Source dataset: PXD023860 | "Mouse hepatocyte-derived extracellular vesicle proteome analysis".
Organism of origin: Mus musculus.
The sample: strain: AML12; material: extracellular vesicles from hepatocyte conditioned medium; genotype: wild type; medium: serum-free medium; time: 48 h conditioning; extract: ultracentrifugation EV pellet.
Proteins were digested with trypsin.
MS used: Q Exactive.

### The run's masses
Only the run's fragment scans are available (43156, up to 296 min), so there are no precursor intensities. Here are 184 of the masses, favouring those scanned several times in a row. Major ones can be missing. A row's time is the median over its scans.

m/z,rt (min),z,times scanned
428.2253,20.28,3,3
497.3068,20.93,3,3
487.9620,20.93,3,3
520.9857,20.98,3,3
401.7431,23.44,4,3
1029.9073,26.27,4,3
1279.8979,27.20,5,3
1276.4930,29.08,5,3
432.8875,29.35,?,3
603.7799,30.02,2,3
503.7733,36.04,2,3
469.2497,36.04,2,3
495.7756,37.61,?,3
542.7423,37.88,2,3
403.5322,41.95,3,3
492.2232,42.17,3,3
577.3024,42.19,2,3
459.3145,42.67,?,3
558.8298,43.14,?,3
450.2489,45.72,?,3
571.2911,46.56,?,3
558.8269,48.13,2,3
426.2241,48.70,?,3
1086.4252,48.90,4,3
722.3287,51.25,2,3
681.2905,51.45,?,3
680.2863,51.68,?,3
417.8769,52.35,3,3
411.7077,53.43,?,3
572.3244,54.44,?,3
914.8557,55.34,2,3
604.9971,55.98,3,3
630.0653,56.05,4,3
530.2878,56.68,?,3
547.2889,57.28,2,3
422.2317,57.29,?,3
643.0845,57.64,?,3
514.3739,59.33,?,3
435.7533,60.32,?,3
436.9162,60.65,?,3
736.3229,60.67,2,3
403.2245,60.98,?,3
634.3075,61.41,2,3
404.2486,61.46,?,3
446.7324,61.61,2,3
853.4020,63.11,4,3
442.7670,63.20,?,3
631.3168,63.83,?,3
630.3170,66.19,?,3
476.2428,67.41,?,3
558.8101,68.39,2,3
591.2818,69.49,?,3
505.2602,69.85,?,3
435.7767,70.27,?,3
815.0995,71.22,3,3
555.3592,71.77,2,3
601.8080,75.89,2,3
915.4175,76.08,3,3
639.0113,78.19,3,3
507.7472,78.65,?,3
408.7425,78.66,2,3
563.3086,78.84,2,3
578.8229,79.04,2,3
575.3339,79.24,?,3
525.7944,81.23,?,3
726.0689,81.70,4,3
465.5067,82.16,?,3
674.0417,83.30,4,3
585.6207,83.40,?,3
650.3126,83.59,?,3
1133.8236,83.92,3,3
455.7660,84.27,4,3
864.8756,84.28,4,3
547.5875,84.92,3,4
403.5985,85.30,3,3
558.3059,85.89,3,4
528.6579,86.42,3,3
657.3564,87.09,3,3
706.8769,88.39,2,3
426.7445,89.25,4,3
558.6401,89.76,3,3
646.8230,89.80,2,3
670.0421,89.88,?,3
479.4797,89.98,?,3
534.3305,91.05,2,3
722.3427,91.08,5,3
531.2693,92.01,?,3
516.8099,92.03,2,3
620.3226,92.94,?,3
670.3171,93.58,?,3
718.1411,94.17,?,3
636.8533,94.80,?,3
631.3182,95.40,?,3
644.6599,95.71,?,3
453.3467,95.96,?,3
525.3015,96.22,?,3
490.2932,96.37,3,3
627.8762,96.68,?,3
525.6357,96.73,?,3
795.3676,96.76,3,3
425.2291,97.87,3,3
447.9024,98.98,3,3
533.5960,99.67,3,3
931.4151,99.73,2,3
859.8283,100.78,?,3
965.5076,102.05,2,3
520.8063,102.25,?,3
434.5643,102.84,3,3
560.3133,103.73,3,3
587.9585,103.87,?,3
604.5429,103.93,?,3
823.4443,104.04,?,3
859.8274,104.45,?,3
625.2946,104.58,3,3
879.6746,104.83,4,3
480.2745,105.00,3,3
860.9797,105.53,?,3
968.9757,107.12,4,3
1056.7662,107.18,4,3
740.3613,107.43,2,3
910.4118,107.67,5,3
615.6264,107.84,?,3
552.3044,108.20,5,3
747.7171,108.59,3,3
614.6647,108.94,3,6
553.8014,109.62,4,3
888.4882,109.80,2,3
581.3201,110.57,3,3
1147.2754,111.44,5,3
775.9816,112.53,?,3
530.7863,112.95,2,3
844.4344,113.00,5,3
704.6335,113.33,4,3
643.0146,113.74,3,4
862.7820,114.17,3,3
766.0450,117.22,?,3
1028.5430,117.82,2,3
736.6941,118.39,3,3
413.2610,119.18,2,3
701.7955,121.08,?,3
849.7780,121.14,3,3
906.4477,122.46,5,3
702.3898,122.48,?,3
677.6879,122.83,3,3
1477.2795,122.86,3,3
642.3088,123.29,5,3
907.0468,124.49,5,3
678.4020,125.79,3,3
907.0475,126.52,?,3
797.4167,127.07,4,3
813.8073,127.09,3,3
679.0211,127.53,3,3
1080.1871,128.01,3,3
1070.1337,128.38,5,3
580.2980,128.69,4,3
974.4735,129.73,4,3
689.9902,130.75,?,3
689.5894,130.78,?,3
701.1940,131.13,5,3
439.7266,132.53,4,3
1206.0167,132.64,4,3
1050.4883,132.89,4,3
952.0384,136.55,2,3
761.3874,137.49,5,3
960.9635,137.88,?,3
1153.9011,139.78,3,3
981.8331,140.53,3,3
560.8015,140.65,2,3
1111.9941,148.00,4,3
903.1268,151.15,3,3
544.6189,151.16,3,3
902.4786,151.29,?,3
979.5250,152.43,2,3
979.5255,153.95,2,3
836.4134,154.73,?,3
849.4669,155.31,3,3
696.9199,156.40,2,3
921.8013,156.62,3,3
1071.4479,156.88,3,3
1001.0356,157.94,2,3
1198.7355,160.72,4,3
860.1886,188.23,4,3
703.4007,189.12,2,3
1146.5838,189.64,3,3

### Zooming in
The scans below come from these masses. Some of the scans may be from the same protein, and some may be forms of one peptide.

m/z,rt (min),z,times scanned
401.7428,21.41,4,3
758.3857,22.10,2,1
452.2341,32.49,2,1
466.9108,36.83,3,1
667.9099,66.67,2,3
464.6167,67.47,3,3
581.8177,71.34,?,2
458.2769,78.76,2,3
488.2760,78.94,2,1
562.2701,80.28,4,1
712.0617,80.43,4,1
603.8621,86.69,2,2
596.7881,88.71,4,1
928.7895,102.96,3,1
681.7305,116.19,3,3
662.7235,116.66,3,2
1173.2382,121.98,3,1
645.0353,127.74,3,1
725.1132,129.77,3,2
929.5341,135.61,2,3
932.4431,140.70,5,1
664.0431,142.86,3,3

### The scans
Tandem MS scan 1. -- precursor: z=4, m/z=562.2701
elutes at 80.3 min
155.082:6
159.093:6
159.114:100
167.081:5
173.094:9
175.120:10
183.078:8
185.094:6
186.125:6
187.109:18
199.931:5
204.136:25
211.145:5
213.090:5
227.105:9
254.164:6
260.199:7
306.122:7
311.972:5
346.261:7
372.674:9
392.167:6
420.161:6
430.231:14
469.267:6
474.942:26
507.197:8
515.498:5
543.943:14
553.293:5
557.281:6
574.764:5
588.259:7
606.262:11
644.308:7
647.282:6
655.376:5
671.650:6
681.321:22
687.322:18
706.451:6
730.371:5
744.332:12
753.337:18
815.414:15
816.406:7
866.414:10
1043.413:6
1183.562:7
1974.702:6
Peptide: SVEADDPFKDRELPGC(+57.02)PEGK - 90%
From: SPARC-related modular calcium-binding protein 1 (Smoc1, Q8BLY1)
Identified fragments:
155.082:6 <int. PG>
159.093:6 <?>
159.114:100 <a2>
167.081:5 <?>
173.094:9 <?>
175.120:10 <?>
183.078:8 <?>
185.094:6 <int. DP-CO>
186.125:6 <y2-H2O>
187.109:18 <b2>
199.931:5 <?>
204.136:25 <y2>
211.145:5 <int. LP>
213.090:5 <int. DP>
227.105:9 <int. PE>
254.164:6 <?>
260.199:7 <?>
306.122:7 <?>
311.972:5 <?>
346.261:7 <?>
372.674:9 <y7++>
392.167:6 <?>
420.161:6 <?>
430.231:14 <y4>
469.267:6 <?>
474.942:26 <?>
507.197:8 <?>
515.498:5 <?>
543.943:14 <y14+++>
553.293:5 <?>
557.281:6 <?>
574.764:5 <?>
588.259:7 <?>
606.262:11 <?>
644.308:7 <y17+++>
647.282:6 <y6>
655.376:5 <?>
671.650:6 <?>
681.321:22 <?>
687.322:18 <y18+++>
706.451:6 <?>
730.371:5 <?>
744.332:12 <y7>
753.337:18 <?>
815.414:15 <y14++>
816.406:7 <?>
866.414:10 <?>
1043.413:6 <?>
1183.562:7 <?>
1974.702:6 <?>

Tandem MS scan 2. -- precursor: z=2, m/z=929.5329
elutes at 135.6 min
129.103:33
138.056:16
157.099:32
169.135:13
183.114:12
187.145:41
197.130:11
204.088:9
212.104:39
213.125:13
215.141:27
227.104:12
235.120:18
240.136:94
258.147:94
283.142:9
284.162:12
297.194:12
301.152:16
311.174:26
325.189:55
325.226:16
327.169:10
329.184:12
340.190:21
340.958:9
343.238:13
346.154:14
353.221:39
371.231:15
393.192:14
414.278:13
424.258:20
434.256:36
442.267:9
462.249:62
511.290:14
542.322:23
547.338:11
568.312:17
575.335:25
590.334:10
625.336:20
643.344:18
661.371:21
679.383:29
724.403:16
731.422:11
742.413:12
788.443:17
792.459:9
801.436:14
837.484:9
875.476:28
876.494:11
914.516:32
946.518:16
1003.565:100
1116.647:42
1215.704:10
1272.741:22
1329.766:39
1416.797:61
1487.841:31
Peptide: GVTIASGGVLPNIHPELLA - 99%
From: Core histone macro-H2A.1 (Macroh2a1, Q9QZQ8)
Identified fragments:
129.103:33 <a2>
138.056:16 <?>
157.099:32 <b2>
169.135:13 <?>
183.114:12 <?>
187.145:41 <int. TI-CO>
197.130:11 <int. TI-H2O>
204.088:9 <?>
212.104:39 <int. PN>
213.125:13 <?>
215.141:27 <int. TI>
227.104:12 <int. PE>
235.120:18 <int. HP>
240.136:94 <b3-H2O>
258.147:94 <b3>
283.142:9 <?>
284.162:12 <?>
297.194:12 <?>
301.152:16 <int. SGGV>
311.174:26 <?>
325.189:55 <int. LPN>
325.226:16 <?>
327.169:10 <?>
329.184:12 <int. IASG>
340.190:21 <int. PEL>
340.958:9 <?>
343.238:13 <a4>
346.154:14 <?>
353.221:39 <b4-H2O>
371.231:15 <b4>
393.192:14 <?>
414.278:13 <?>
424.258:20 <b5-H2O>
434.256:36 <?>
442.267:9 <b5>
462.249:62 <int. PNIH>
511.290:14 <b6-H2O>
542.322:23 <y5>
547.338:11 <?>
568.312:17 <b7-H2O>
575.335:25 <?>
590.334:10 <?>
625.336:20 <b8-H2O>
643.344:18 <b8>
661.371:21 <y6-H2O>
679.383:29 <y6>
724.403:16 <b9-H2O>
731.422:11 <?>
742.413:12 <b9>
788.443:17 <?>
792.459:9 <y7>
801.436:14 <?>
837.484:9 <b10-H2O>
875.476:28 <?>
876.494:11 <b18-NH3++>
914.516:32 <?>
946.518:16 <?>
1003.565:100 <y9>
1116.647:42 <y10>
1215.704:10 <y11>
1272.741:22 <y12>
1329.766:39 <y13>
1416.797:61 <y14>
1487.841:31 <y15>

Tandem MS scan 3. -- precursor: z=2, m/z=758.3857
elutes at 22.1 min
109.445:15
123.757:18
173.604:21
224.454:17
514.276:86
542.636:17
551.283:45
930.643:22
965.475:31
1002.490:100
Peptide: MATFPPLPM(+15.99)THTR - 15%; else M(+15.99)ATFPPLPMTHTR - 10%; else none of these - 75%
The fragments leave the site open.
From: Tetratricopeptide repeat protein 29 (Ttc29, Q80VM3), if the peptide is right
Identified fragments, taking the likeliest candidate:
109.445:15 <?>
123.757:18 <?>
173.604:21 <?>
224.454:17 <?>
514.276:86 <y4>
542.636:17 <?>
551.283:45 <?>
930.643:22 <?>
965.475:31 <?>
1002.490:100 <b9>

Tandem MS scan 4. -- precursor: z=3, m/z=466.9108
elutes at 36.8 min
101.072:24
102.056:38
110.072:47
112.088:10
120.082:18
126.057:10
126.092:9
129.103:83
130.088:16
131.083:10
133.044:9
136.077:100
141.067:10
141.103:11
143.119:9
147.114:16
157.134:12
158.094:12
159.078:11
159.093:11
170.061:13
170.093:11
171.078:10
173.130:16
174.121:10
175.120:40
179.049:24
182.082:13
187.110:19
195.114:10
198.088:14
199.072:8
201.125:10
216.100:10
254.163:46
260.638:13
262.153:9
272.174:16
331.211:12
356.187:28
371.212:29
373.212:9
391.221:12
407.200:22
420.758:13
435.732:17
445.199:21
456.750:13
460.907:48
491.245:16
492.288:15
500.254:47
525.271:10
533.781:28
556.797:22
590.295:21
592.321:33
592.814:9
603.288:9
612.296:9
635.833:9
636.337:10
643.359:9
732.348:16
Peptide: QSALEEARQNPR - 99%
From: SPARC-related modular calcium-binding protein 1 (Smoc1, Q8BLY1)
Identified fragments:
101.072:24 <a1>
102.056:38 <imm(E)>
110.072:47 <?>
112.088:10 <imm(R-NH3)>
120.082:18 <?>
126.057:10 <?>
126.092:9 <?>
129.103:83 <?>
130.088:16 <?>
131.083:10 <?>
133.044:9 <?>
136.077:100 <?>
141.067:10 <?>
141.103:11 <?>
143.119:9 <?>
147.114:16 <?>
157.134:12 <?>
158.094:12 <y1-NH3>
159.078:11 <?>
159.093:11 <?>
170.061:13 <?>
170.093:11 <?>
171.078:10 <?>
173.130:16 <?>
174.121:10 <?>
175.120:40 <y1>
179.049:24 <?>
182.082:13 <?>
187.110:19 <?>
195.114:10 <?>
198.088:14 <b2-H2O>
199.072:8 <b2-NH3>
201.125:10 <?>
216.100:10 <b2>
254.163:46 <y2-H2O>
260.638:13 <?>
262.153:9 <?>
272.174:16 <y2>
331.211:12 <?>
356.187:28 <?>
371.212:29 <y6++>
373.212:9 <?>
391.221:12 <?>
407.200:22 <?>
420.758:13 <?>
435.732:17 <y7++>
445.199:21 <?>
456.750:13 <?>
460.907:48 <p-H2O+++>
491.245:16 <y8-H2O++>
492.288:15 <?>
500.254:47 <y8++>
525.271:10 <?>
533.781:28 <?>
556.797:22 <y9++>
590.295:21 <?>
592.321:33 <y10++>
592.814:9 <?>
603.288:9 <?>
612.296:9 <?>
635.833:9 <y11++>
636.337:10 <y11++ isotope>
643.359:9 <?>
732.348:16 <?>

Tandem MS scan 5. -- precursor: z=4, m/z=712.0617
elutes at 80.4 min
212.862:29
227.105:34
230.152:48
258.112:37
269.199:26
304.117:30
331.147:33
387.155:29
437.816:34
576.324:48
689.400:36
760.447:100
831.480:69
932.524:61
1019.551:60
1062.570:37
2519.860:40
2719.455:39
Peptide: none found

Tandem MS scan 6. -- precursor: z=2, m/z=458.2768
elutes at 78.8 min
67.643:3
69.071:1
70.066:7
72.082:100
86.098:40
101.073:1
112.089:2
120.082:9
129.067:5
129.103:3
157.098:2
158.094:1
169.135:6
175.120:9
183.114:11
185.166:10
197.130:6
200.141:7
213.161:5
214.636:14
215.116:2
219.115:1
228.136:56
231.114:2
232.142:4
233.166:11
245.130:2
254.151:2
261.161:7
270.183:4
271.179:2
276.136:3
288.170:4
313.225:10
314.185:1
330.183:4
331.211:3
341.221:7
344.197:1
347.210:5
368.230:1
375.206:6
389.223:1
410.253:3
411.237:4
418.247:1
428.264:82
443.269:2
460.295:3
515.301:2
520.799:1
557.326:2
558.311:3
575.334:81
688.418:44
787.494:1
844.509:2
Peptide: AGVIFPVGR - 99%
From: Core histone macro-H2A.1 (Macroh2a1, Q9QZQ8) (or a close relative)
Identified fragments:
67.643:3 <?>
69.071:1 <?>
70.066:7 <imm(P)>
72.082:100 <imm(V)>
86.098:40 <imm(L/I)>
101.073:1 <a2>
112.089:2 <imm(R-NH3)>
120.082:9 <imm(F)>
129.067:5 <b2>
129.103:3 <int. GV-CO>
157.098:2 <int. GV>
158.094:1 <y1-NH3>
169.135:6 <int. PV-CO>
175.120:9 <y1>
183.114:11 <?>
185.166:10 <int. VI-CO>
197.130:6 <int. PV>
200.141:7 <a3>
213.161:5 <int. VI>
214.636:14 <y4++>
215.116:2 <y2-NH3>
219.115:1 <?>
228.136:56 <b3>
231.114:2 <?>
232.142:4 <y2>
233.166:11 <int. IF-CO>
245.130:2 <int. FP>
254.151:2 <int. PVG>
261.161:7 <int. IF>
270.183:4 <int. GVI>
271.179:2 <?>
276.136:3 <?>
288.170:4 <y5++>
313.225:10 <a4>
314.185:1 <y3-NH3>
330.183:4 <?>
331.211:3 <y3>
341.221:7 <b4>
344.197:1 <int. FPV>
347.210:5 <?>
368.230:1 <?>
375.206:6 <?>
389.223:1 <?>
410.253:3 <y4-H2O>
411.237:4 <y4-NH3>
418.247:1 <?>
428.264:82 <y4>
443.269:2 <?>
460.295:3 <?>
515.301:2 <?>
520.799:1 <?>
557.326:2 <?>
558.311:3 <y5-NH3>
575.334:81 <y5>
688.418:44 <y6>
787.494:1 <y7>
844.509:2 <y8>

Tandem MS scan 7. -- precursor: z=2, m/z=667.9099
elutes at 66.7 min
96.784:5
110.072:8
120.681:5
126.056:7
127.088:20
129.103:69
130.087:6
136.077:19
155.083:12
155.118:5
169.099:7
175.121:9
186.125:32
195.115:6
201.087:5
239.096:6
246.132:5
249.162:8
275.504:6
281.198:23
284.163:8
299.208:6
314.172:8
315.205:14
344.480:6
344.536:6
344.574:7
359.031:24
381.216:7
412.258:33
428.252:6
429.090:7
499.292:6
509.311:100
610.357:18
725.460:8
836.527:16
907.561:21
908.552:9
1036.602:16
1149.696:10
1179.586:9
Peptide: GKLEAIITPPPAK - 99%
From: Core histone macro-H2A.1 (Macroh2a1, Q9QZQ8)
Identified fragments:
96.784:5 <?>
110.072:8 <?>
120.681:5 <?>
126.056:7 <?>
127.088:20 <?>
129.103:69 <y1-H2O>
130.087:6 <y1-NH3>
136.077:19 <?>
155.083:12 <?>
155.118:5 <?>
169.099:7 <b2-NH3>
175.121:9 <?>
186.125:32 <b2>
195.115:6 <int. PP>
201.087:5 <int. EA>
239.096:6 <?>
246.132:5 <?>
249.162:8 <?>
275.504:6 <?>
281.198:23 <b3-H2O>
284.163:8 <?>
299.208:6 <b3>
314.172:8 <int. LEA>
315.205:14 <y3>
344.480:6 <?>
344.536:6 <?>
344.574:7 <?>
359.031:24 <?>
381.216:7 <?>
412.258:33 <y4>
428.252:6 <b4>
429.090:7 <?>
499.292:6 <b5>
509.311:100 <y5>
610.357:18 <y6>
725.460:8 <b7>
836.527:16 <y8>
907.561:21 <y9>
908.552:9 <?>
1036.602:16 <y10>
1149.696:10 <y11>
1179.586:9 <?>

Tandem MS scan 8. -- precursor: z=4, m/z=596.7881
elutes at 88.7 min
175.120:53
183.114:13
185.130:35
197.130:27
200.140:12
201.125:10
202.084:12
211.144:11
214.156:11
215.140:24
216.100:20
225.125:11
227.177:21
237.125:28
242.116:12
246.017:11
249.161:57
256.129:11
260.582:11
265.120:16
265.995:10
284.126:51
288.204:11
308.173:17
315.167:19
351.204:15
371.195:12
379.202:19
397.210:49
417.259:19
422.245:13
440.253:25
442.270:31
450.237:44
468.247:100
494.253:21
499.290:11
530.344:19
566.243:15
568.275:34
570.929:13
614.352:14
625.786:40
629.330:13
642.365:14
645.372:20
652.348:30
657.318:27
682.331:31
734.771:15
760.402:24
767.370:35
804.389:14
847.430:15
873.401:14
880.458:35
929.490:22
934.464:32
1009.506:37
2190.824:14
Peptide: VAHWYFSQLDSNSSDDINKR as its M+2 isotope - 99%
From: SPARC-related modular calcium-binding protein 1 (Smoc1, Q8BLY1)
Identified fragments:
175.120:53 <y1>
183.114:13 <?>
185.130:35 <?>
197.130:27 <?>
200.140:12 <?>
201.125:10 <?>
202.084:12 <?>
211.144:11 <?>
214.156:11 <?>
215.140:24 <?>
216.100:20 <?>
225.125:11 <?>
227.177:21 <?>
237.125:28 <?>
242.116:12 <?>
246.017:11 <?>
249.161:57 <?>
256.129:11 <?>
260.582:11 <?>
265.120:16 <?>
265.995:10 <?>
284.126:51 <?>
288.204:11 <?>
308.173:17 <b3>
315.167:19 <?>
351.204:15 <?>
371.195:12 <?>
379.202:19 <?>
397.210:49 <?>
417.259:19 <y3>
422.245:13 <?>
440.253:25 <?>
442.270:31 <?>
450.237:44 <?>
468.247:100 <?>
494.253:21 <b4>
499.290:11 <?>
530.344:19 <y4>
566.243:15 <?>
568.275:34 <y10++>
570.929:13 <?>
614.352:14 <?>
625.786:40 <y11++>
629.330:13 <?>
642.365:14 <?>
645.372:20 <y5>
652.348:30 <?>
657.318:27 <b5>
682.331:31 <y12++>
734.771:15 <?>
760.402:24 <y6>
767.370:35 <?>
804.389:14 <b6>
847.430:15 <y7>
873.401:14 <b7-H2O>
880.458:35 <?>
929.490:22 <?>
934.464:32 <y8>
1009.506:37 <?>
2190.824:14 <?>

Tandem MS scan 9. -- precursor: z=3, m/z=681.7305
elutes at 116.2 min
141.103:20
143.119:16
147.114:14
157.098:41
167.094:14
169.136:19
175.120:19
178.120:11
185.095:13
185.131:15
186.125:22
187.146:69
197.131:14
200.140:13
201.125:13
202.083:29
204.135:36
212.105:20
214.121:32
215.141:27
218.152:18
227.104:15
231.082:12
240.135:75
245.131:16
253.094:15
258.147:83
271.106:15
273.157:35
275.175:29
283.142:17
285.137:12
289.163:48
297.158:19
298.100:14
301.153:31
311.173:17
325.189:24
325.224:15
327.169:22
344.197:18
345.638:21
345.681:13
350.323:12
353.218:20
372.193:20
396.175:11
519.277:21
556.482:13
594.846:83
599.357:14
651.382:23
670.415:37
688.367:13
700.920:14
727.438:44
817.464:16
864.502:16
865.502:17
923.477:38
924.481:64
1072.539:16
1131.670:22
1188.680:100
Peptide: GVTIASGGVLPNIH(+57.02)PELLAK - 30%; else GVTIASGGVLPNIHPE(+57.02)LLAK - 10%; else none of these - 60%
The fragments leave the site open.
From: Core histone macro-H2A.1 (Macroh2a1, Q9QZQ8), if the peptide is right
Identified fragments, taking the likeliest candidate:
141.103:20 <?>
143.119:16 <?>
147.114:14 <y1>
157.098:41 <b2>
167.094:14 <?>
169.136:19 <?>
175.120:19 <?>
178.120:11 <?>
185.095:13 <?>
185.131:15 <?>
186.125:22 <?>
187.146:69 <?>
197.131:14 <?>
200.140:13 <y2-H2O>
201.125:13 <y2-NH3>
202.083:29 <int. SGG>
204.135:36 <?>
212.105:20 <?>
214.121:32 <int. GGV>
215.141:27 <?>
218.152:18 <y2>
227.104:15 <?>
231.082:12 <?>
240.135:75 <b3-H2O>
245.131:16 <?>
253.094:15 <?>
258.147:83 <b3>
271.106:15 <?>
273.157:35 <?>
275.175:29 <?>
283.142:17 <?>
285.137:12 <?>
289.163:48 <?>
297.158:19 <?>
298.100:14 <?>
301.153:31 <int. SGGV>
311.173:17 <?>
325.189:24 <int. LPN>
325.224:15 <?>
327.169:22 <?>
344.197:18 <?>
345.638:21 <?>
345.681:13 <?>
350.323:12 <?>
353.218:20 <b4-H2O>
372.193:20 <?>
396.175:11 <?>
519.277:21 <?>
556.482:13 <?>
594.846:83 <y10++>
599.357:14 <?>
651.382:23 <y11++>
670.415:37 <y6>
688.367:13 <?>
700.920:14 <y12++>
727.438:44 <?>
817.464:16 <?>
864.502:16 <y7>
865.502:17 <y7 isotope>
923.477:38 <?>
924.481:64 <?>
1072.539:16 <?>
1131.670:22 <?>
1188.680:100 <y10>

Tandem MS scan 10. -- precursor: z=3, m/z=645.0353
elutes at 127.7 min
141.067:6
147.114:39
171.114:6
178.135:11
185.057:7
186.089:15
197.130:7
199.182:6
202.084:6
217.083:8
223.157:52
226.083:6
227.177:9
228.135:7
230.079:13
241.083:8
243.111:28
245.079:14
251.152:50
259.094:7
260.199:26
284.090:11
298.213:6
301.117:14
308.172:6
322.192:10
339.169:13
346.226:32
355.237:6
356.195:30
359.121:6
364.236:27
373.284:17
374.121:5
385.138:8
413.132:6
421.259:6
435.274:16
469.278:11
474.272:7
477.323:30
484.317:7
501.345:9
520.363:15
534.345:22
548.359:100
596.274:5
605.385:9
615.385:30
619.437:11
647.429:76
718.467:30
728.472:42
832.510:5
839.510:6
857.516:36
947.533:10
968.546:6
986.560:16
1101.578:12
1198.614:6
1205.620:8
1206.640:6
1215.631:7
Peptide: HILLAVANDEELNQLLK - 99%
From: Core histone macro-H2A.1 (Macroh2a1, Q9QZQ8) (or a close relative)
Identified fragments:
141.067:6 <?>
147.114:39 <y1>
171.114:6 <int. AV>
178.135:11 <?>
185.057:7 <?>
186.089:15 <int. AN>
197.130:7 <?>
199.182:6 <int. IL-CO>
202.084:6 <int. ND-CO>
217.083:8 <int. DE-CO>
223.157:52 <a2>
226.083:6 <?>
227.177:9 <int. IL>
228.135:7 <int. LN>
230.079:13 <int. ND>
241.083:8 <int. EE-H2O>
243.111:28 <int. NQ>
245.079:14 <int. DE>
251.152:50 <b2>
259.094:7 <int. EE>
260.199:26 <y2>
284.090:11 <?>
298.213:6 <int. LLA>
301.117:14 <int. AND>
308.172:6 <?>
322.192:10 <?>
339.169:13 <?>
346.226:32 <b3-H2O>
355.237:6 <int. QLL>
356.195:30 <int. LNQ>
359.121:6 <int. NDE>
364.236:27 <b3>
373.284:17 <y3>
374.121:5 <int. DEE>
385.138:8 <?>
413.132:6 <?>
421.259:6 <?>
435.274:16 <?>
469.278:11 <int. LNQL>
474.272:7 <b9++>
477.323:30 <b4>
484.317:7 <y4-NH3>
501.345:9 <y4>
520.363:15 <a5>
534.345:22 <?>
548.359:100 <b5>
596.274:5 <?>
605.385:9 <?>
615.385:30 <y5>
619.437:11 <a6>
647.429:76 <b6>
718.467:30 <b7>
728.472:42 <y6>
832.510:5 <b8>
839.510:6 <y7-H2O>
857.516:36 <y7>
947.533:10 <b9>
968.546:6 <y8-H2O>
986.560:16 <y8>
1101.578:12 <y9>
1198.614:6 <y10-NH3>
1205.620:8 <b11>
1206.640:6 <?>
1215.631:7 <y10>

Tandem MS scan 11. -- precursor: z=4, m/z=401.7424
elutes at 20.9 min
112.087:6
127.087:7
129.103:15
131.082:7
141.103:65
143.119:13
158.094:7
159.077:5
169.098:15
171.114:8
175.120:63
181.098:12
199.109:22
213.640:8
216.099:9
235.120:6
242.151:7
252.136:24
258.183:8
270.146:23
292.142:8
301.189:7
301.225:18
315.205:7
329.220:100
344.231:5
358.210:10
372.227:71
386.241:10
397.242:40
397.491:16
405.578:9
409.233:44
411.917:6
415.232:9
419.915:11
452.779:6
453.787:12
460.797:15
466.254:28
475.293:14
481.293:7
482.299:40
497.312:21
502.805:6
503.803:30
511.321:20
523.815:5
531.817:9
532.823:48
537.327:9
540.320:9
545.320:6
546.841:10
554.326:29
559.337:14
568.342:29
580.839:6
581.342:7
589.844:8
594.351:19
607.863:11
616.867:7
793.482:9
Peptide: SAKAGVIFPVGRMLR as its M+2 isotope - 40%; else none of these - 60%
From: Core histone macro-H2A.1 (Macroh2a1, Q9QZQ8), if the peptide is right
Identified fragments:
112.087:6 <imm(R-NH3)>
127.087:7 <?>
129.103:15 <?>
131.082:7 <a2>
141.103:65 <?>
143.119:13 <?>
158.094:7 <y1-NH3>
159.077:5 <b2>
169.098:15 <?>
171.114:8 <?>
175.120:63 <y1>
181.098:12 <?>
199.109:22 <?>
213.640:8 <?>
216.099:9 <?>
235.120:6 <?>
242.151:7 <?>
252.136:24 <?>
258.183:8 <?>
270.146:23 <b3-NH3>
292.142:8 <?>
301.189:7 <?>
301.225:18 <?>
315.205:7 <?>
329.220:100 <?>
344.231:5 <?>
358.210:10 <b4>
372.227:71 <?>
386.241:10 <?>
397.242:40 <?>
397.491:16 <?>
405.578:9 <?>
409.233:44 <?>
411.917:6 <?>
415.232:9 <b5>
419.915:11 <?>
452.779:6 <?>
453.787:12 <?>
460.797:15 <?>
466.254:28 <?>
475.293:14 <?>
481.293:7 <?>
482.299:40 <?>
497.312:21 <?>
502.805:6 <?>
503.803:30 <?>
511.321:20 <?>
523.815:5 <?>
531.817:9 <?>
532.823:48 <?>
537.327:9 <?>
540.320:9 <?>
545.320:6 <?>
546.841:10 <?>
554.326:29 <?>
559.337:14 <?>
568.342:29 <?>
580.839:6 <?>
581.342:7 <?>
589.844:8 <?>
594.351:19 <?>
607.863:11 <?>
616.867:7 <?>
793.482:9 <?>

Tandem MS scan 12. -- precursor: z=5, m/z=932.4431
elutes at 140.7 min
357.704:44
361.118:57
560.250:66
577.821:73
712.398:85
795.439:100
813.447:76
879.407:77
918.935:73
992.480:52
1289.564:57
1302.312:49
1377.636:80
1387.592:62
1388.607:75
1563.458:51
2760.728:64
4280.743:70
Peptide: unknown

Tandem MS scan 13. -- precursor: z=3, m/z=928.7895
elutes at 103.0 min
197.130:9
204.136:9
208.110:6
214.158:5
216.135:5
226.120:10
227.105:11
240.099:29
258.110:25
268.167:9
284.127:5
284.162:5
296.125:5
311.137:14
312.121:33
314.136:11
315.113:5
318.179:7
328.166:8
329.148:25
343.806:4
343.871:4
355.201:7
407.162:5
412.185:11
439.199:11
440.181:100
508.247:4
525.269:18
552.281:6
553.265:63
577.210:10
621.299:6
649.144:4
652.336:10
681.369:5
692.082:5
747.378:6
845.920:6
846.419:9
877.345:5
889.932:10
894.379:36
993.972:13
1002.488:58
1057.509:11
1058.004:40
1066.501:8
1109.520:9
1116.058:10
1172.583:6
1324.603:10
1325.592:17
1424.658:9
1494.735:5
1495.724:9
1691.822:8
Peptide: YFNIPGSRTADMAEVETTTN(+0.98)VGVPGR as its M+1 isotope - 20%; else YFN(+0.98)IPGSRTADMAEVETTTNVGVPGR as its M+1 isotope - 15%; else KTPAAQPSYSWAIVRSEC(+57.02)SVSC(+57.02)GGGK as its M+1 isotope - 5%; else none of these - 60%
From: Sushi, nidogen and EGF-like domain-containing protein 1 (Sned1, Q70E20), if the peptide is right
Identified fragments, taking the likeliest candidate:
197.130:9 <?>
204.136:9 <?>
208.110:6 <?>
214.158:5 <?>
216.135:5 <?>
226.120:10 <?>
227.105:11 <?>
240.099:29 <?>
258.110:25 <?>
268.167:9 <?>
284.127:5 <?>
284.162:5 <y6-NH3++>
296.125:5 <?>
311.137:14 <b2>
312.121:33 <?>
314.136:11 <?>
315.113:5 <?>
318.179:7 <?>
328.166:8 <?>
329.148:25 <?>
343.806:4 <?>
343.871:4 <?>
355.201:7 <?>
407.162:5 <?>
412.185:11 <?>
439.199:11 <?>
440.181:100 <?>
508.247:4 <?>
525.269:18 <?>
552.281:6 <?>
553.265:63 <?>
577.210:10 <?>
621.299:6 <?>
649.144:4 <?>
652.336:10 <?>
681.369:5 <?>
692.082:5 <?>
747.378:6 <?>
845.920:6 <?>
846.419:9 <?>
877.345:5 <?>
889.932:10 <?>
894.379:36 <?>
993.972:13 <y19-H2O++>
1002.488:58 <?>
1057.509:11 <?>
1058.004:40 <?>
1066.501:8 <y21-NH3++>
1109.520:9 <?>
1116.058:10 <?>
1172.583:6 <?>
1324.603:10 <?>
1325.592:17 <?>
1424.658:9 <b13>
1494.735:5 <?>
1495.724:9 <?>
1691.822:8 <?>

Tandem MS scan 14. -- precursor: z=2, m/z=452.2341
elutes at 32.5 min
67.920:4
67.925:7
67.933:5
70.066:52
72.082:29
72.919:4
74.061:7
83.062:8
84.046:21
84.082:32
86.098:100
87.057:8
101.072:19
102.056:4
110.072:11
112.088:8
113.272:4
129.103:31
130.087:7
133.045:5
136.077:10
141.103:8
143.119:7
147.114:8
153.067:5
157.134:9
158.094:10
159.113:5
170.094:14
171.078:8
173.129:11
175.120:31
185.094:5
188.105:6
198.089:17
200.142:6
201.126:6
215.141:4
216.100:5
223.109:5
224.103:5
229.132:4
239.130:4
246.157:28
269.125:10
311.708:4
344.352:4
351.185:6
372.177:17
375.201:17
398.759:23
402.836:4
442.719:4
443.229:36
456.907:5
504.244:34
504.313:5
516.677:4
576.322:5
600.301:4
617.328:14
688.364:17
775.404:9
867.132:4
Peptide: QSALEEAR - 99%
From: SPARC-related modular calcium-binding protein 1 (Smoc1, Q8BLY1)
Identified fragments:
67.920:4 <?>
67.925:7 <?>
67.933:5 <?>
70.066:52 <?>
72.082:29 <?>
72.919:4 <?>
74.061:7 <?>
83.062:8 <?>
84.046:21 <imm(E-H2O)>
84.082:32 <?>
86.098:100 <imm(L/I)>
87.057:8 <?>
101.072:19 <a1>
102.056:4 <imm(E)>
110.072:11 <?>
112.088:8 <imm(R-NH3)>
113.272:4 <?>
129.103:31 <?>
130.087:7 <?>
133.045:5 <?>
136.077:10 <?>
141.103:8 <?>
143.119:7 <?>
147.114:8 <?>
153.067:5 <?>
157.134:9 <?>
158.094:10 <y1-NH3>
159.113:5 <?>
170.094:14 <?>
171.078:8 <?>
173.129:11 <?>
175.120:31 <y1>
185.094:5 <?>
188.105:6 <a2>
198.089:17 <b2-H2O>
200.142:6 <?>
201.126:6 <?>
215.141:4 <?>
216.100:5 <b2>
223.109:5 <?>
224.103:5 <?>
229.132:4 <y2-NH3>
239.130:4 <?>
246.157:28 <y2>
269.125:10 <b3-H2O>
311.708:4 <?>
344.352:4 <?>
351.185:6 <?>
372.177:17 <int. LEE>
375.201:17 <y3>
398.759:23 <?>
402.836:4 <?>
442.719:4 <?>
443.229:36 <p-H2O++>
456.907:5 <?>
504.244:34 <y4>
504.313:5 <?>
516.677:4 <?>
576.322:5 <?>
600.301:4 <y5-NH3>
617.328:14 <y5>
688.364:17 <y6>
775.404:9 <y7>
867.132:4 <?>

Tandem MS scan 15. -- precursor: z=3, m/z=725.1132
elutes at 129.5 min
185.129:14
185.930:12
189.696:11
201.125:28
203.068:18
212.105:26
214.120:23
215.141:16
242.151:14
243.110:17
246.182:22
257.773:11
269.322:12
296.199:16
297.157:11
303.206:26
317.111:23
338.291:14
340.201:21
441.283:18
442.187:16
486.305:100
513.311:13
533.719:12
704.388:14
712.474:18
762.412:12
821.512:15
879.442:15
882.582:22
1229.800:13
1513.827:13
Peptide: not identified

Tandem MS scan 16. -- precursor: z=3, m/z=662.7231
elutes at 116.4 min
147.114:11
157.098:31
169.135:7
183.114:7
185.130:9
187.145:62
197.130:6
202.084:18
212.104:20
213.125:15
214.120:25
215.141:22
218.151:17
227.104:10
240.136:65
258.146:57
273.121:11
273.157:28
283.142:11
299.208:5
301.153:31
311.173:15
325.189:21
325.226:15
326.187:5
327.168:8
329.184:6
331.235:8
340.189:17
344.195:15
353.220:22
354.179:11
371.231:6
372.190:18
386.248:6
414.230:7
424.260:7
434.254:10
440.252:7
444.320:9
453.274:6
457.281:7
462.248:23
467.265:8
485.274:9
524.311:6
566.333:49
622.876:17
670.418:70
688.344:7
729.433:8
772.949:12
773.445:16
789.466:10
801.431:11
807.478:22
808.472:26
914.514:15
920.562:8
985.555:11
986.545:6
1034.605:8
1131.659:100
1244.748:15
Compared with scan 2, this peptide measures about 128.10 Da heavier. The peaks in common include scan 2's b2, b3 and b4. Shifted by that mass: that scan's y5 to 670.418 (y6 here), y6 to 807.478 (y7 here), y7 to 920.562 (y8 here), y9 to 1131.659 (y10 here), y10 to 1244.748 (y11 here).
Peptide: GVTIASGGVLPNIHPELLAK - 99%
From: Core histone macro-H2A.1 (Macroh2a1, Q9QZQ8)
Identified fragments:
147.114:11 <y1>
157.098:31 <b2>
169.135:7 <?>
183.114:7 <?>
185.130:9 <int. IA>
187.145:62 <int. TI-CO>
197.130:6 <int. TI-H2O>
202.084:18 <int. SGG>
212.104:20 <int. PN>
213.125:15 <?>
214.120:25 <int. GGV>
215.141:22 <int. TI>
218.151:17 <y2>
227.104:10 <int. PE>
240.136:65 <b3-H2O>
258.146:57 <b3>
273.121:11 <int. ASGG>
273.157:28 <?>
283.142:11 <?>
299.208:5 <?>
301.153:31 <int. SGGV>
311.173:15 <?>
325.189:21 <int. LPN>
325.226:15 <?>
326.187:5 <?>
327.168:8 <?>
329.184:6 <int. IASG>
331.235:8 <y3>
340.189:17 <int. PEL>
344.195:15 <?>
353.220:22 <b4-H2O>
354.179:11 <?>
371.231:6 <b4>
372.190:18 <?>
386.248:6 <?>
414.230:7 <?>
424.260:7 <b5-H2O>
434.254:10 <?>
440.252:7 <?>
444.320:9 <y4>
453.274:6 <int. PELL>
457.281:7 <?>
462.248:23 <int. PNIH>
467.265:8 <?>
485.274:9 <?>
524.311:6 <int. PELLA>
566.333:49 <y10++>
622.876:17 <y11++>
670.418:70 <y6>
688.344:7 <int. PNIHPE>
729.433:8 <y14++>
772.949:12 <y15++>
773.445:16 <y15++ isotope>
789.466:10 <y7-H2O>
801.431:11 <?>
807.478:22 <y7>
808.472:26 <y16++>
914.514:15 <?>
920.562:8 <y8>
985.555:11 <?>
986.545:6 <?>
1034.605:8 <y9>
1131.659:100 <y10>
1244.748:15 <y11>

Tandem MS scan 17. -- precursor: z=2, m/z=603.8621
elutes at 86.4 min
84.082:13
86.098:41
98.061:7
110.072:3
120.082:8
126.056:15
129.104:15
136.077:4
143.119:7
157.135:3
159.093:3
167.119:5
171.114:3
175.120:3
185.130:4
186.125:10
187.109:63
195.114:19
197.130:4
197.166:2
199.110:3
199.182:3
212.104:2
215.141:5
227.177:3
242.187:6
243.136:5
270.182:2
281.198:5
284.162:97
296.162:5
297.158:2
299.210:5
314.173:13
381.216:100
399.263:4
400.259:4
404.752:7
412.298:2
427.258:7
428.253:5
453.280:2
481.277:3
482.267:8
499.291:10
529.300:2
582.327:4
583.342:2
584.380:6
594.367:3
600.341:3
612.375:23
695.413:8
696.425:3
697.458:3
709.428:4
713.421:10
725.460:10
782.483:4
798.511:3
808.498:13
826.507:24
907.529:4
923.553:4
Relative to scan 7, the neutral mass is about 128.10 Da lighter. The peaks in common include scan 7's b2, b3, b4, b5 and b7. Moved by the same mass: scan 7's y3 to 187.109 (y2 here), y4 to 284.162 (y3 here), y5 to 381.216 (y4 here), y6 to 482.267 (y5 here).
Peptide: GKLEAIITPPPA - 99%
From: Core histone macro-H2A.1 (Macroh2a1, Q9QZQ8)
Identified fragments:
84.082:13 <imm(K-NH3)>
86.098:41 <imm(L/I)>
98.061:7 <?>
110.072:3 <?>
120.082:8 <?>
126.056:15 <?>
129.104:15 <?>
136.077:4 <?>
143.119:7 <?>
157.135:3 <int. AI-CO>
159.093:3 <?>
167.119:5 <int. PP-CO>
171.114:3 <int. TP-CO>
175.120:3 <?>
185.130:4 <int. AI>
186.125:10 <b2>
187.109:63 <y2>
195.114:19 <int. PP>
197.130:4 <int. IT-H2O>
197.166:2 <?>
199.110:3 <int. TP>
199.182:3 <int. II-CO>
212.104:2 <?>
215.141:5 <int. IT>
227.177:3 <int. II>
242.187:6 <int. KL>
243.136:5 <int. LE>
270.182:2 <?>
281.198:5 <b3-H2O>
284.162:97 <y3>
296.162:5 <int. TPP>
297.158:2 <?>
299.210:5 <b3>
314.173:13 <int. LEA>
381.216:100 <y4>
399.263:4 <int. AIIT>
400.259:4 <a4>
404.752:7 <b8-H2O++>
412.298:2 <?>
427.258:7 <int. LEAI>
428.253:5 <b4>
453.280:2 <b9-H2O++>
481.277:3 <b5-H2O>
482.267:8 <y5>
499.291:10 <b5>
529.300:2 <?>
582.327:4 <?>
583.342:2 <?>
584.380:6 <a6>
594.367:3 <b6-H2O>
600.341:3 <?>
612.375:23 <b6>
695.413:8 <?>
696.425:3 <?>
697.458:3 <?>
709.428:4 <?>
713.421:10 <?>
725.460:10 <b7>
782.483:4 <?>
798.511:3 <a8>
808.498:13 <b8-H2O>
826.507:24 <b8>
907.529:4 <?>
923.553:4 <b9>

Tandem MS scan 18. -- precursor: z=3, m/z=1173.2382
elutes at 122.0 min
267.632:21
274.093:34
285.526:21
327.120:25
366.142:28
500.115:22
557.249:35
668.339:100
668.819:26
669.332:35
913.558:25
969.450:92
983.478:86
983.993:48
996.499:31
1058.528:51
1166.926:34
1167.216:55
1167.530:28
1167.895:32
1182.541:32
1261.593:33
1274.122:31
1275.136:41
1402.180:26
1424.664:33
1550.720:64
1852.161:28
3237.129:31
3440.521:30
Peptide: unidentified

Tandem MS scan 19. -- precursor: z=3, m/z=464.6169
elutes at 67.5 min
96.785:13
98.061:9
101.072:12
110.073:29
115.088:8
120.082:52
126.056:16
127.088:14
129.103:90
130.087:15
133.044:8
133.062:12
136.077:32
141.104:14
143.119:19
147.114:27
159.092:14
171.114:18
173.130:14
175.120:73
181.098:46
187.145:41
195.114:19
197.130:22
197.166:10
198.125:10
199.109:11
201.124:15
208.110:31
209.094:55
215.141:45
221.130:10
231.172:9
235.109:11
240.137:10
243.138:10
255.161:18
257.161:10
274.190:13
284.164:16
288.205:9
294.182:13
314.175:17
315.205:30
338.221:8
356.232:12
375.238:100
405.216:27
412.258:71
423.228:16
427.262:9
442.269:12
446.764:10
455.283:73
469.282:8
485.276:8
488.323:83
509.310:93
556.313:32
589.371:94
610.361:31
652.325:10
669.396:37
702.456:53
Peptide: (+57.02)-GKLEAIITPPPAK - 35%; else GK(+57.02)LEAIITPPPAK - 35%; else none of these - 30%
The fragments leave the site open.
From: Core histone macro-H2A.1 (Macroh2a1, Q9QZQ8), if the peptide is right
Identified fragments, taking the likeliest candidate:
96.785:13 <?>
98.061:9 <?>
101.072:12 <?>
110.073:29 <?>
115.088:8 <?>
120.082:52 <?>
126.056:16 <?>
127.088:14 <?>
129.103:90 <y1-H2O>
130.087:15 <y1-NH3>
133.044:8 <?>
133.062:12 <?>
136.077:32 <?>
141.104:14 <?>
143.119:19 <?>
147.114:27 <y1>
159.092:14 <?>
171.114:18 <?>
173.130:14 <?>
175.120:73 <?>
181.098:46 <?>
187.145:41 <?>
195.114:19 <?>
197.130:22 <?>
197.166:10 <?>
198.125:10 <?>
199.109:11 <?>
201.124:15 <y2-NH3>
208.110:31 <?>
209.094:55 <?>
215.141:45 <?>
221.130:10 <?>
231.172:9 <?>
235.109:11 <?>
240.137:10 <?>
243.138:10 <b4++>
255.161:18 <y5++>
257.161:10 <?>
274.190:13 <?>
284.164:16 <?>
288.205:9 <?>
294.182:13 <?>
314.175:17 <int. LEA>
315.205:30 <y3>
338.221:8 <b3-H2O>
356.232:12 <b3>
375.238:100 <?>
405.216:27 <?>
412.258:71 <y4>
423.228:16 <?>
427.262:9 <?>
442.269:12 <b8++>
446.764:10 <?>
455.283:73 <?>
469.282:8 <?>
485.276:8 <b4>
488.323:83 <?>
509.310:93 <y5>
556.313:32 <b5>
589.371:94 <?>
610.361:31 <y6>
652.325:10 <?>
669.396:37 <b6>
702.456:53 <?>

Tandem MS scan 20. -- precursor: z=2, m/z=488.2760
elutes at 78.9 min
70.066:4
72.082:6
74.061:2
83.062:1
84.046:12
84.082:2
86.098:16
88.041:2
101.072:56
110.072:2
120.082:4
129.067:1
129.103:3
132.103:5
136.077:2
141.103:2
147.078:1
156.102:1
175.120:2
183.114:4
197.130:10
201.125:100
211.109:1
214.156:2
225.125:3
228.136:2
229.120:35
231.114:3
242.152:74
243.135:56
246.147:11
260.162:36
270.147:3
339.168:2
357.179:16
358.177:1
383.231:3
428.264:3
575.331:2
Peptide: no confident match

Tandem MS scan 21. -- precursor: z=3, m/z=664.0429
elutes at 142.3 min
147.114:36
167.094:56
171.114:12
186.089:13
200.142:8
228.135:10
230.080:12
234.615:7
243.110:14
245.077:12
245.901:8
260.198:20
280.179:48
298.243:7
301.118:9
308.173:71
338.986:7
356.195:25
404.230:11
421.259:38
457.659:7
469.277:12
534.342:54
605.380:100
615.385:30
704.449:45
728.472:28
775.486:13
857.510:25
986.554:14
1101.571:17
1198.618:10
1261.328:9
Compared with scan 10, this peptide measures about 57.02 Da heavier. Shared peaks include scan 10's y1, y2, y5, y6, y7 and y8. Moved by the same mass: scan 10's b2 to 308.173, b3 to 421.259, b4 to 534.342, b5 to 605.380, b6 to 704.449.
Peptide: (+57.02)-HILLAVANDEELNQLLK - 60%; else H(+57.02)ILLAVANDEELNQLLK - 15%; else none of these - 25%
The fragments leave the site open.
From: Core histone macro-H2A.1 (Macroh2a1, Q9QZQ8) (or a close relative), if the peptide is right
Identified fragments, taking the likeliest candidate:
147.114:36 <y1>
167.094:56 <a1>
171.114:12 <int. AV>
186.089:13 <int. AN>
200.142:8 <int. LN-CO>
228.135:10 <int. LN>
230.080:12 <int. ND>
234.615:7 <?>
243.110:14 <int. NQ>
245.077:12 <int. DE>
245.901:8 <?>
260.198:20 <y2>
280.179:48 <a2>
298.243:7 <?>
301.118:9 <int. AND>
308.173:71 <b2>
338.986:7 <?>
356.195:25 <int. LNQ>
404.230:11 <?>
421.259:38 <b3>
457.659:7 <?>
469.277:12 <int. LNQL>
534.342:54 <b4>
605.380:100 <b5>
615.385:30 <y5>
704.449:45 <b6>
728.472:28 <y6>
775.486:13 <b7>
857.510:25 <y7>
986.554:14 <y8>
1101.571:17 <?>
1198.618:10 <?>
1261.328:9 <?>

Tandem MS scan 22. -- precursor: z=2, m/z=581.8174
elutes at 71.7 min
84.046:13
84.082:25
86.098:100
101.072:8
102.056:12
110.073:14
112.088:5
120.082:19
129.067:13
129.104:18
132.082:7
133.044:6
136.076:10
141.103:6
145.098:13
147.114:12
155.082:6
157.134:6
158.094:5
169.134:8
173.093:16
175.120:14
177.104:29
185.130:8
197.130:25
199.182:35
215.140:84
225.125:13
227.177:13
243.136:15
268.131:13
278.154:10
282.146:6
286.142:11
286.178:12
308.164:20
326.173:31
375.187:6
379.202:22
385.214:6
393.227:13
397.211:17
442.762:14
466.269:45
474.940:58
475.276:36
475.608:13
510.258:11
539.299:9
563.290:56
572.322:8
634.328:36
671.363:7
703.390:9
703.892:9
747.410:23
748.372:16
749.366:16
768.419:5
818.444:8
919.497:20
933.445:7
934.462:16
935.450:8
Peptide: EITALAPSTMK as its M+1 isotope - 90%
From: Actin, cytoplasmic 1 (Actb, P60710) (or a close relative)
Identified fragments:
84.046:13 <imm(E-H2O)>
84.082:25 <imm(K-NH3)>
86.098:100 <imm(L/I)>
101.072:8 <?>
102.056:12 <a1>
110.073:14 <?>
112.088:5 <?>
120.082:19 <?>
129.067:13 <?>
129.104:18 <y1-H2O>
132.082:7 <?>
133.044:6 <?>
136.076:10 <?>
141.103:6 <?>
145.098:13 <int. TA-CO>
147.114:12 <y1>
155.082:6 <int. TA-H2O>
157.134:6 <int. AL-CO>
158.094:5 <?>
169.134:8 <?>
173.093:16 <int. TA>
175.120:14 <?>
177.104:29 <?>
185.130:8 <int. AL>
197.130:25 <?>
199.182:35 <?>
215.140:84 <a2>
225.125:13 <b2-H2O>
227.177:13 <?>
243.136:15 <b2>
268.131:13 <int. PST-H2O>
278.154:10 <y2>
282.146:6 <y5++>
286.142:11 <int. PST>
286.178:12 <int. ITA>
308.164:20 <?>
326.173:31 <b3-H2O>
375.187:6 <?>
379.202:22 <y3>
385.214:6 <?>
393.227:13 <?>
397.211:17 <b4-H2O>
442.762:14 <?>
466.269:45 <?>
474.940:58 <?>
475.276:36 <?>
475.608:13 <?>
510.258:11 <?>
539.299:9 <?>
563.290:56 <y5>
572.322:8 <?>
634.328:36 <y6>
671.363:7 <?>
703.390:9 <?>
703.892:9 <?>
747.410:23 <y7>
748.372:16 <?>
749.366:16 <?>
768.419:5 <?>
818.444:8 <y8>
919.497:20 <y9>
933.445:7 <?>
934.462:16 <?>
935.450:8 <?>

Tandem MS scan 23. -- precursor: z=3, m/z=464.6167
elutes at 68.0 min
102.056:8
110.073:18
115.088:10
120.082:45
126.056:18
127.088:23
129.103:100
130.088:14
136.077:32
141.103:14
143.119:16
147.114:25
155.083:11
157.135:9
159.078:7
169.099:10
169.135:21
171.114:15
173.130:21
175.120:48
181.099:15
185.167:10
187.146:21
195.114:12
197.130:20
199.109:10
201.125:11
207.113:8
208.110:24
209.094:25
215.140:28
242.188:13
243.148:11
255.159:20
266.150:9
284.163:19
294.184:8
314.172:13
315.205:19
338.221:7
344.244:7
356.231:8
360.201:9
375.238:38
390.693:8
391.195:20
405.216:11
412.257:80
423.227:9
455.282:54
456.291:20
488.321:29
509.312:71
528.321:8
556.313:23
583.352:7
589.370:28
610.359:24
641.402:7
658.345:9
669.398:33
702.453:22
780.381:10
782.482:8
Peptide: GK(+57.02)LEAIITPPPAK - 40%; else (+57.02)-GKLEAIITPPPAK - 30%; else none of these - 30%
The fragments leave the site open.
From: Core histone macro-H2A.1 (Macroh2a1, Q9QZQ8), if the peptide is right
Identified fragments, taking the likeliest candidate:
102.056:8 <imm(E)>
110.073:18 <?>
115.088:10 <?>
120.082:45 <?>
126.056:18 <?>
127.088:23 <?>
129.103:100 <y1-H2O>
130.088:14 <y1-NH3>
136.077:32 <?>
141.103:14 <?>
143.119:16 <?>
147.114:25 <y1>
155.083:11 <?>
157.135:9 <?>
159.078:7 <?>
169.099:10 <?>
169.135:21 <?>
171.114:15 <?>
173.130:21 <?>
175.120:48 <?>
181.099:15 <?>
185.167:10 <?>
187.146:21 <?>
195.114:12 <?>
197.130:20 <?>
199.109:10 <?>
201.125:11 <y2-NH3>
207.113:8 <?>
208.110:24 <?>
209.094:25 <?>
215.140:28 <?>
242.188:13 <?>
243.148:11 <b2>
255.159:20 <y5++>
266.150:9 <int. PPA>
284.163:19 <?>
294.184:8 <?>
314.172:13 <int. LEA>
315.205:19 <y3>
338.221:7 <b3-H2O>
344.244:7 <?>
356.231:8 <b3>
360.201:9 <?>
375.238:38 <?>
390.693:8 <?>
391.195:20 <?>
405.216:11 <?>
412.257:80 <y4>
423.227:9 <?>
455.282:54 <?>
456.291:20 <?>
488.321:29 <?>
509.312:71 <y5>
528.321:8 <a5>
556.313:23 <b5>
583.352:7 <?>
589.370:28 <?>
610.359:24 <y6>
641.402:7 <a6>
658.345:9 <?>
669.398:33 <b6>
702.453:22 <?>
780.381:10 <?>
782.482:8 <b7>

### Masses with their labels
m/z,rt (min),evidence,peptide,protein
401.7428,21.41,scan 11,SAKAGVIFPVGRMLR as its M+2 isotope (only a guess),"Macroh2a1, if the peptide is right"
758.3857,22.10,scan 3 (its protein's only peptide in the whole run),MATFPPLPM(+15.99)THTR (only a guess),"Ttc29, if the peptide is right (rests on one peptide)"
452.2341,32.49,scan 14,QSALEEAR,Smoc1
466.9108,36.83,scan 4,QSALEEARQNPR,Smoc1
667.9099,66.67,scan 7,GKLEAIITPPPAK,Macroh2a1
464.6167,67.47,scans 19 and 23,GK(+57.02)LEAIITPPPAK (only a guess),"Macroh2a1, if the peptide is right"
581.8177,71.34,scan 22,EITALAPSTMK as its M+1 isotope,Actb (or a close relative)
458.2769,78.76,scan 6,AGVIFPVGR,Macroh2a1 (or a close relative)
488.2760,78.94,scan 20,not assigned,-
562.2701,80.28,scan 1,SVEADDPFKDRELPGC(+57.02)PEGK,Smoc1
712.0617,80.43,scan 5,not assigned,-
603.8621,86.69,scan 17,GKLEAIITPPPA,Macroh2a1
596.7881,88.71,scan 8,VAHWYFSQLDSNSSDDINKR as its M+2 isotope,Smoc1
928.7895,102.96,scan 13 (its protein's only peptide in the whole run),YFNIPGSRTADMAEVETTTN(+0.98)VGVPGR as its M+1 isotope (only a guess),"Sned1, if the peptide is right (rests on one peptide)"
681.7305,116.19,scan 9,GVTIASGGVLPNIH(+57.02)PELLAK (only a guess),"Macroh2a1, if the peptide is right"
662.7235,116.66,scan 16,GVTIASGGVLPNIHPELLAK,Macroh2a1
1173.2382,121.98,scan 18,not assigned,-
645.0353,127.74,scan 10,HILLAVANDEELNQLLK,Macroh2a1 (or a close relative)
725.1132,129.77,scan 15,not assigned,-
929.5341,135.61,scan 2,GVTIASGGVLPNIHPELLA,Macroh2a1
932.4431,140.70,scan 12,not assigned,-
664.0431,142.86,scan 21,(+57.02)-HILLAVANDEELNQLLK (uncertain),"Macroh2a1 (or a close relative), if the peptide is right"

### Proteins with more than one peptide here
- Scans 1, 4, 8 and 14: 4 peptides of SPARC-related modular calcium-binding protein 1 (Smoc1, Q8BLY1). These scans cover residues 242-253, 310-329 and 373-392 of its 463 residues.
- Scans 2, 6, 7, 10, 16 and 17: 6 peptides of Core histone macro-H2A.1 (Macroh2a1, Q9QZQ8). These scans cover residues 19-27, 80-116 and 122-134 of its 369 residues. 2 of the peptides could also come from a close relative. Scans 9, 11, 19, 21 and 23 may belong here too.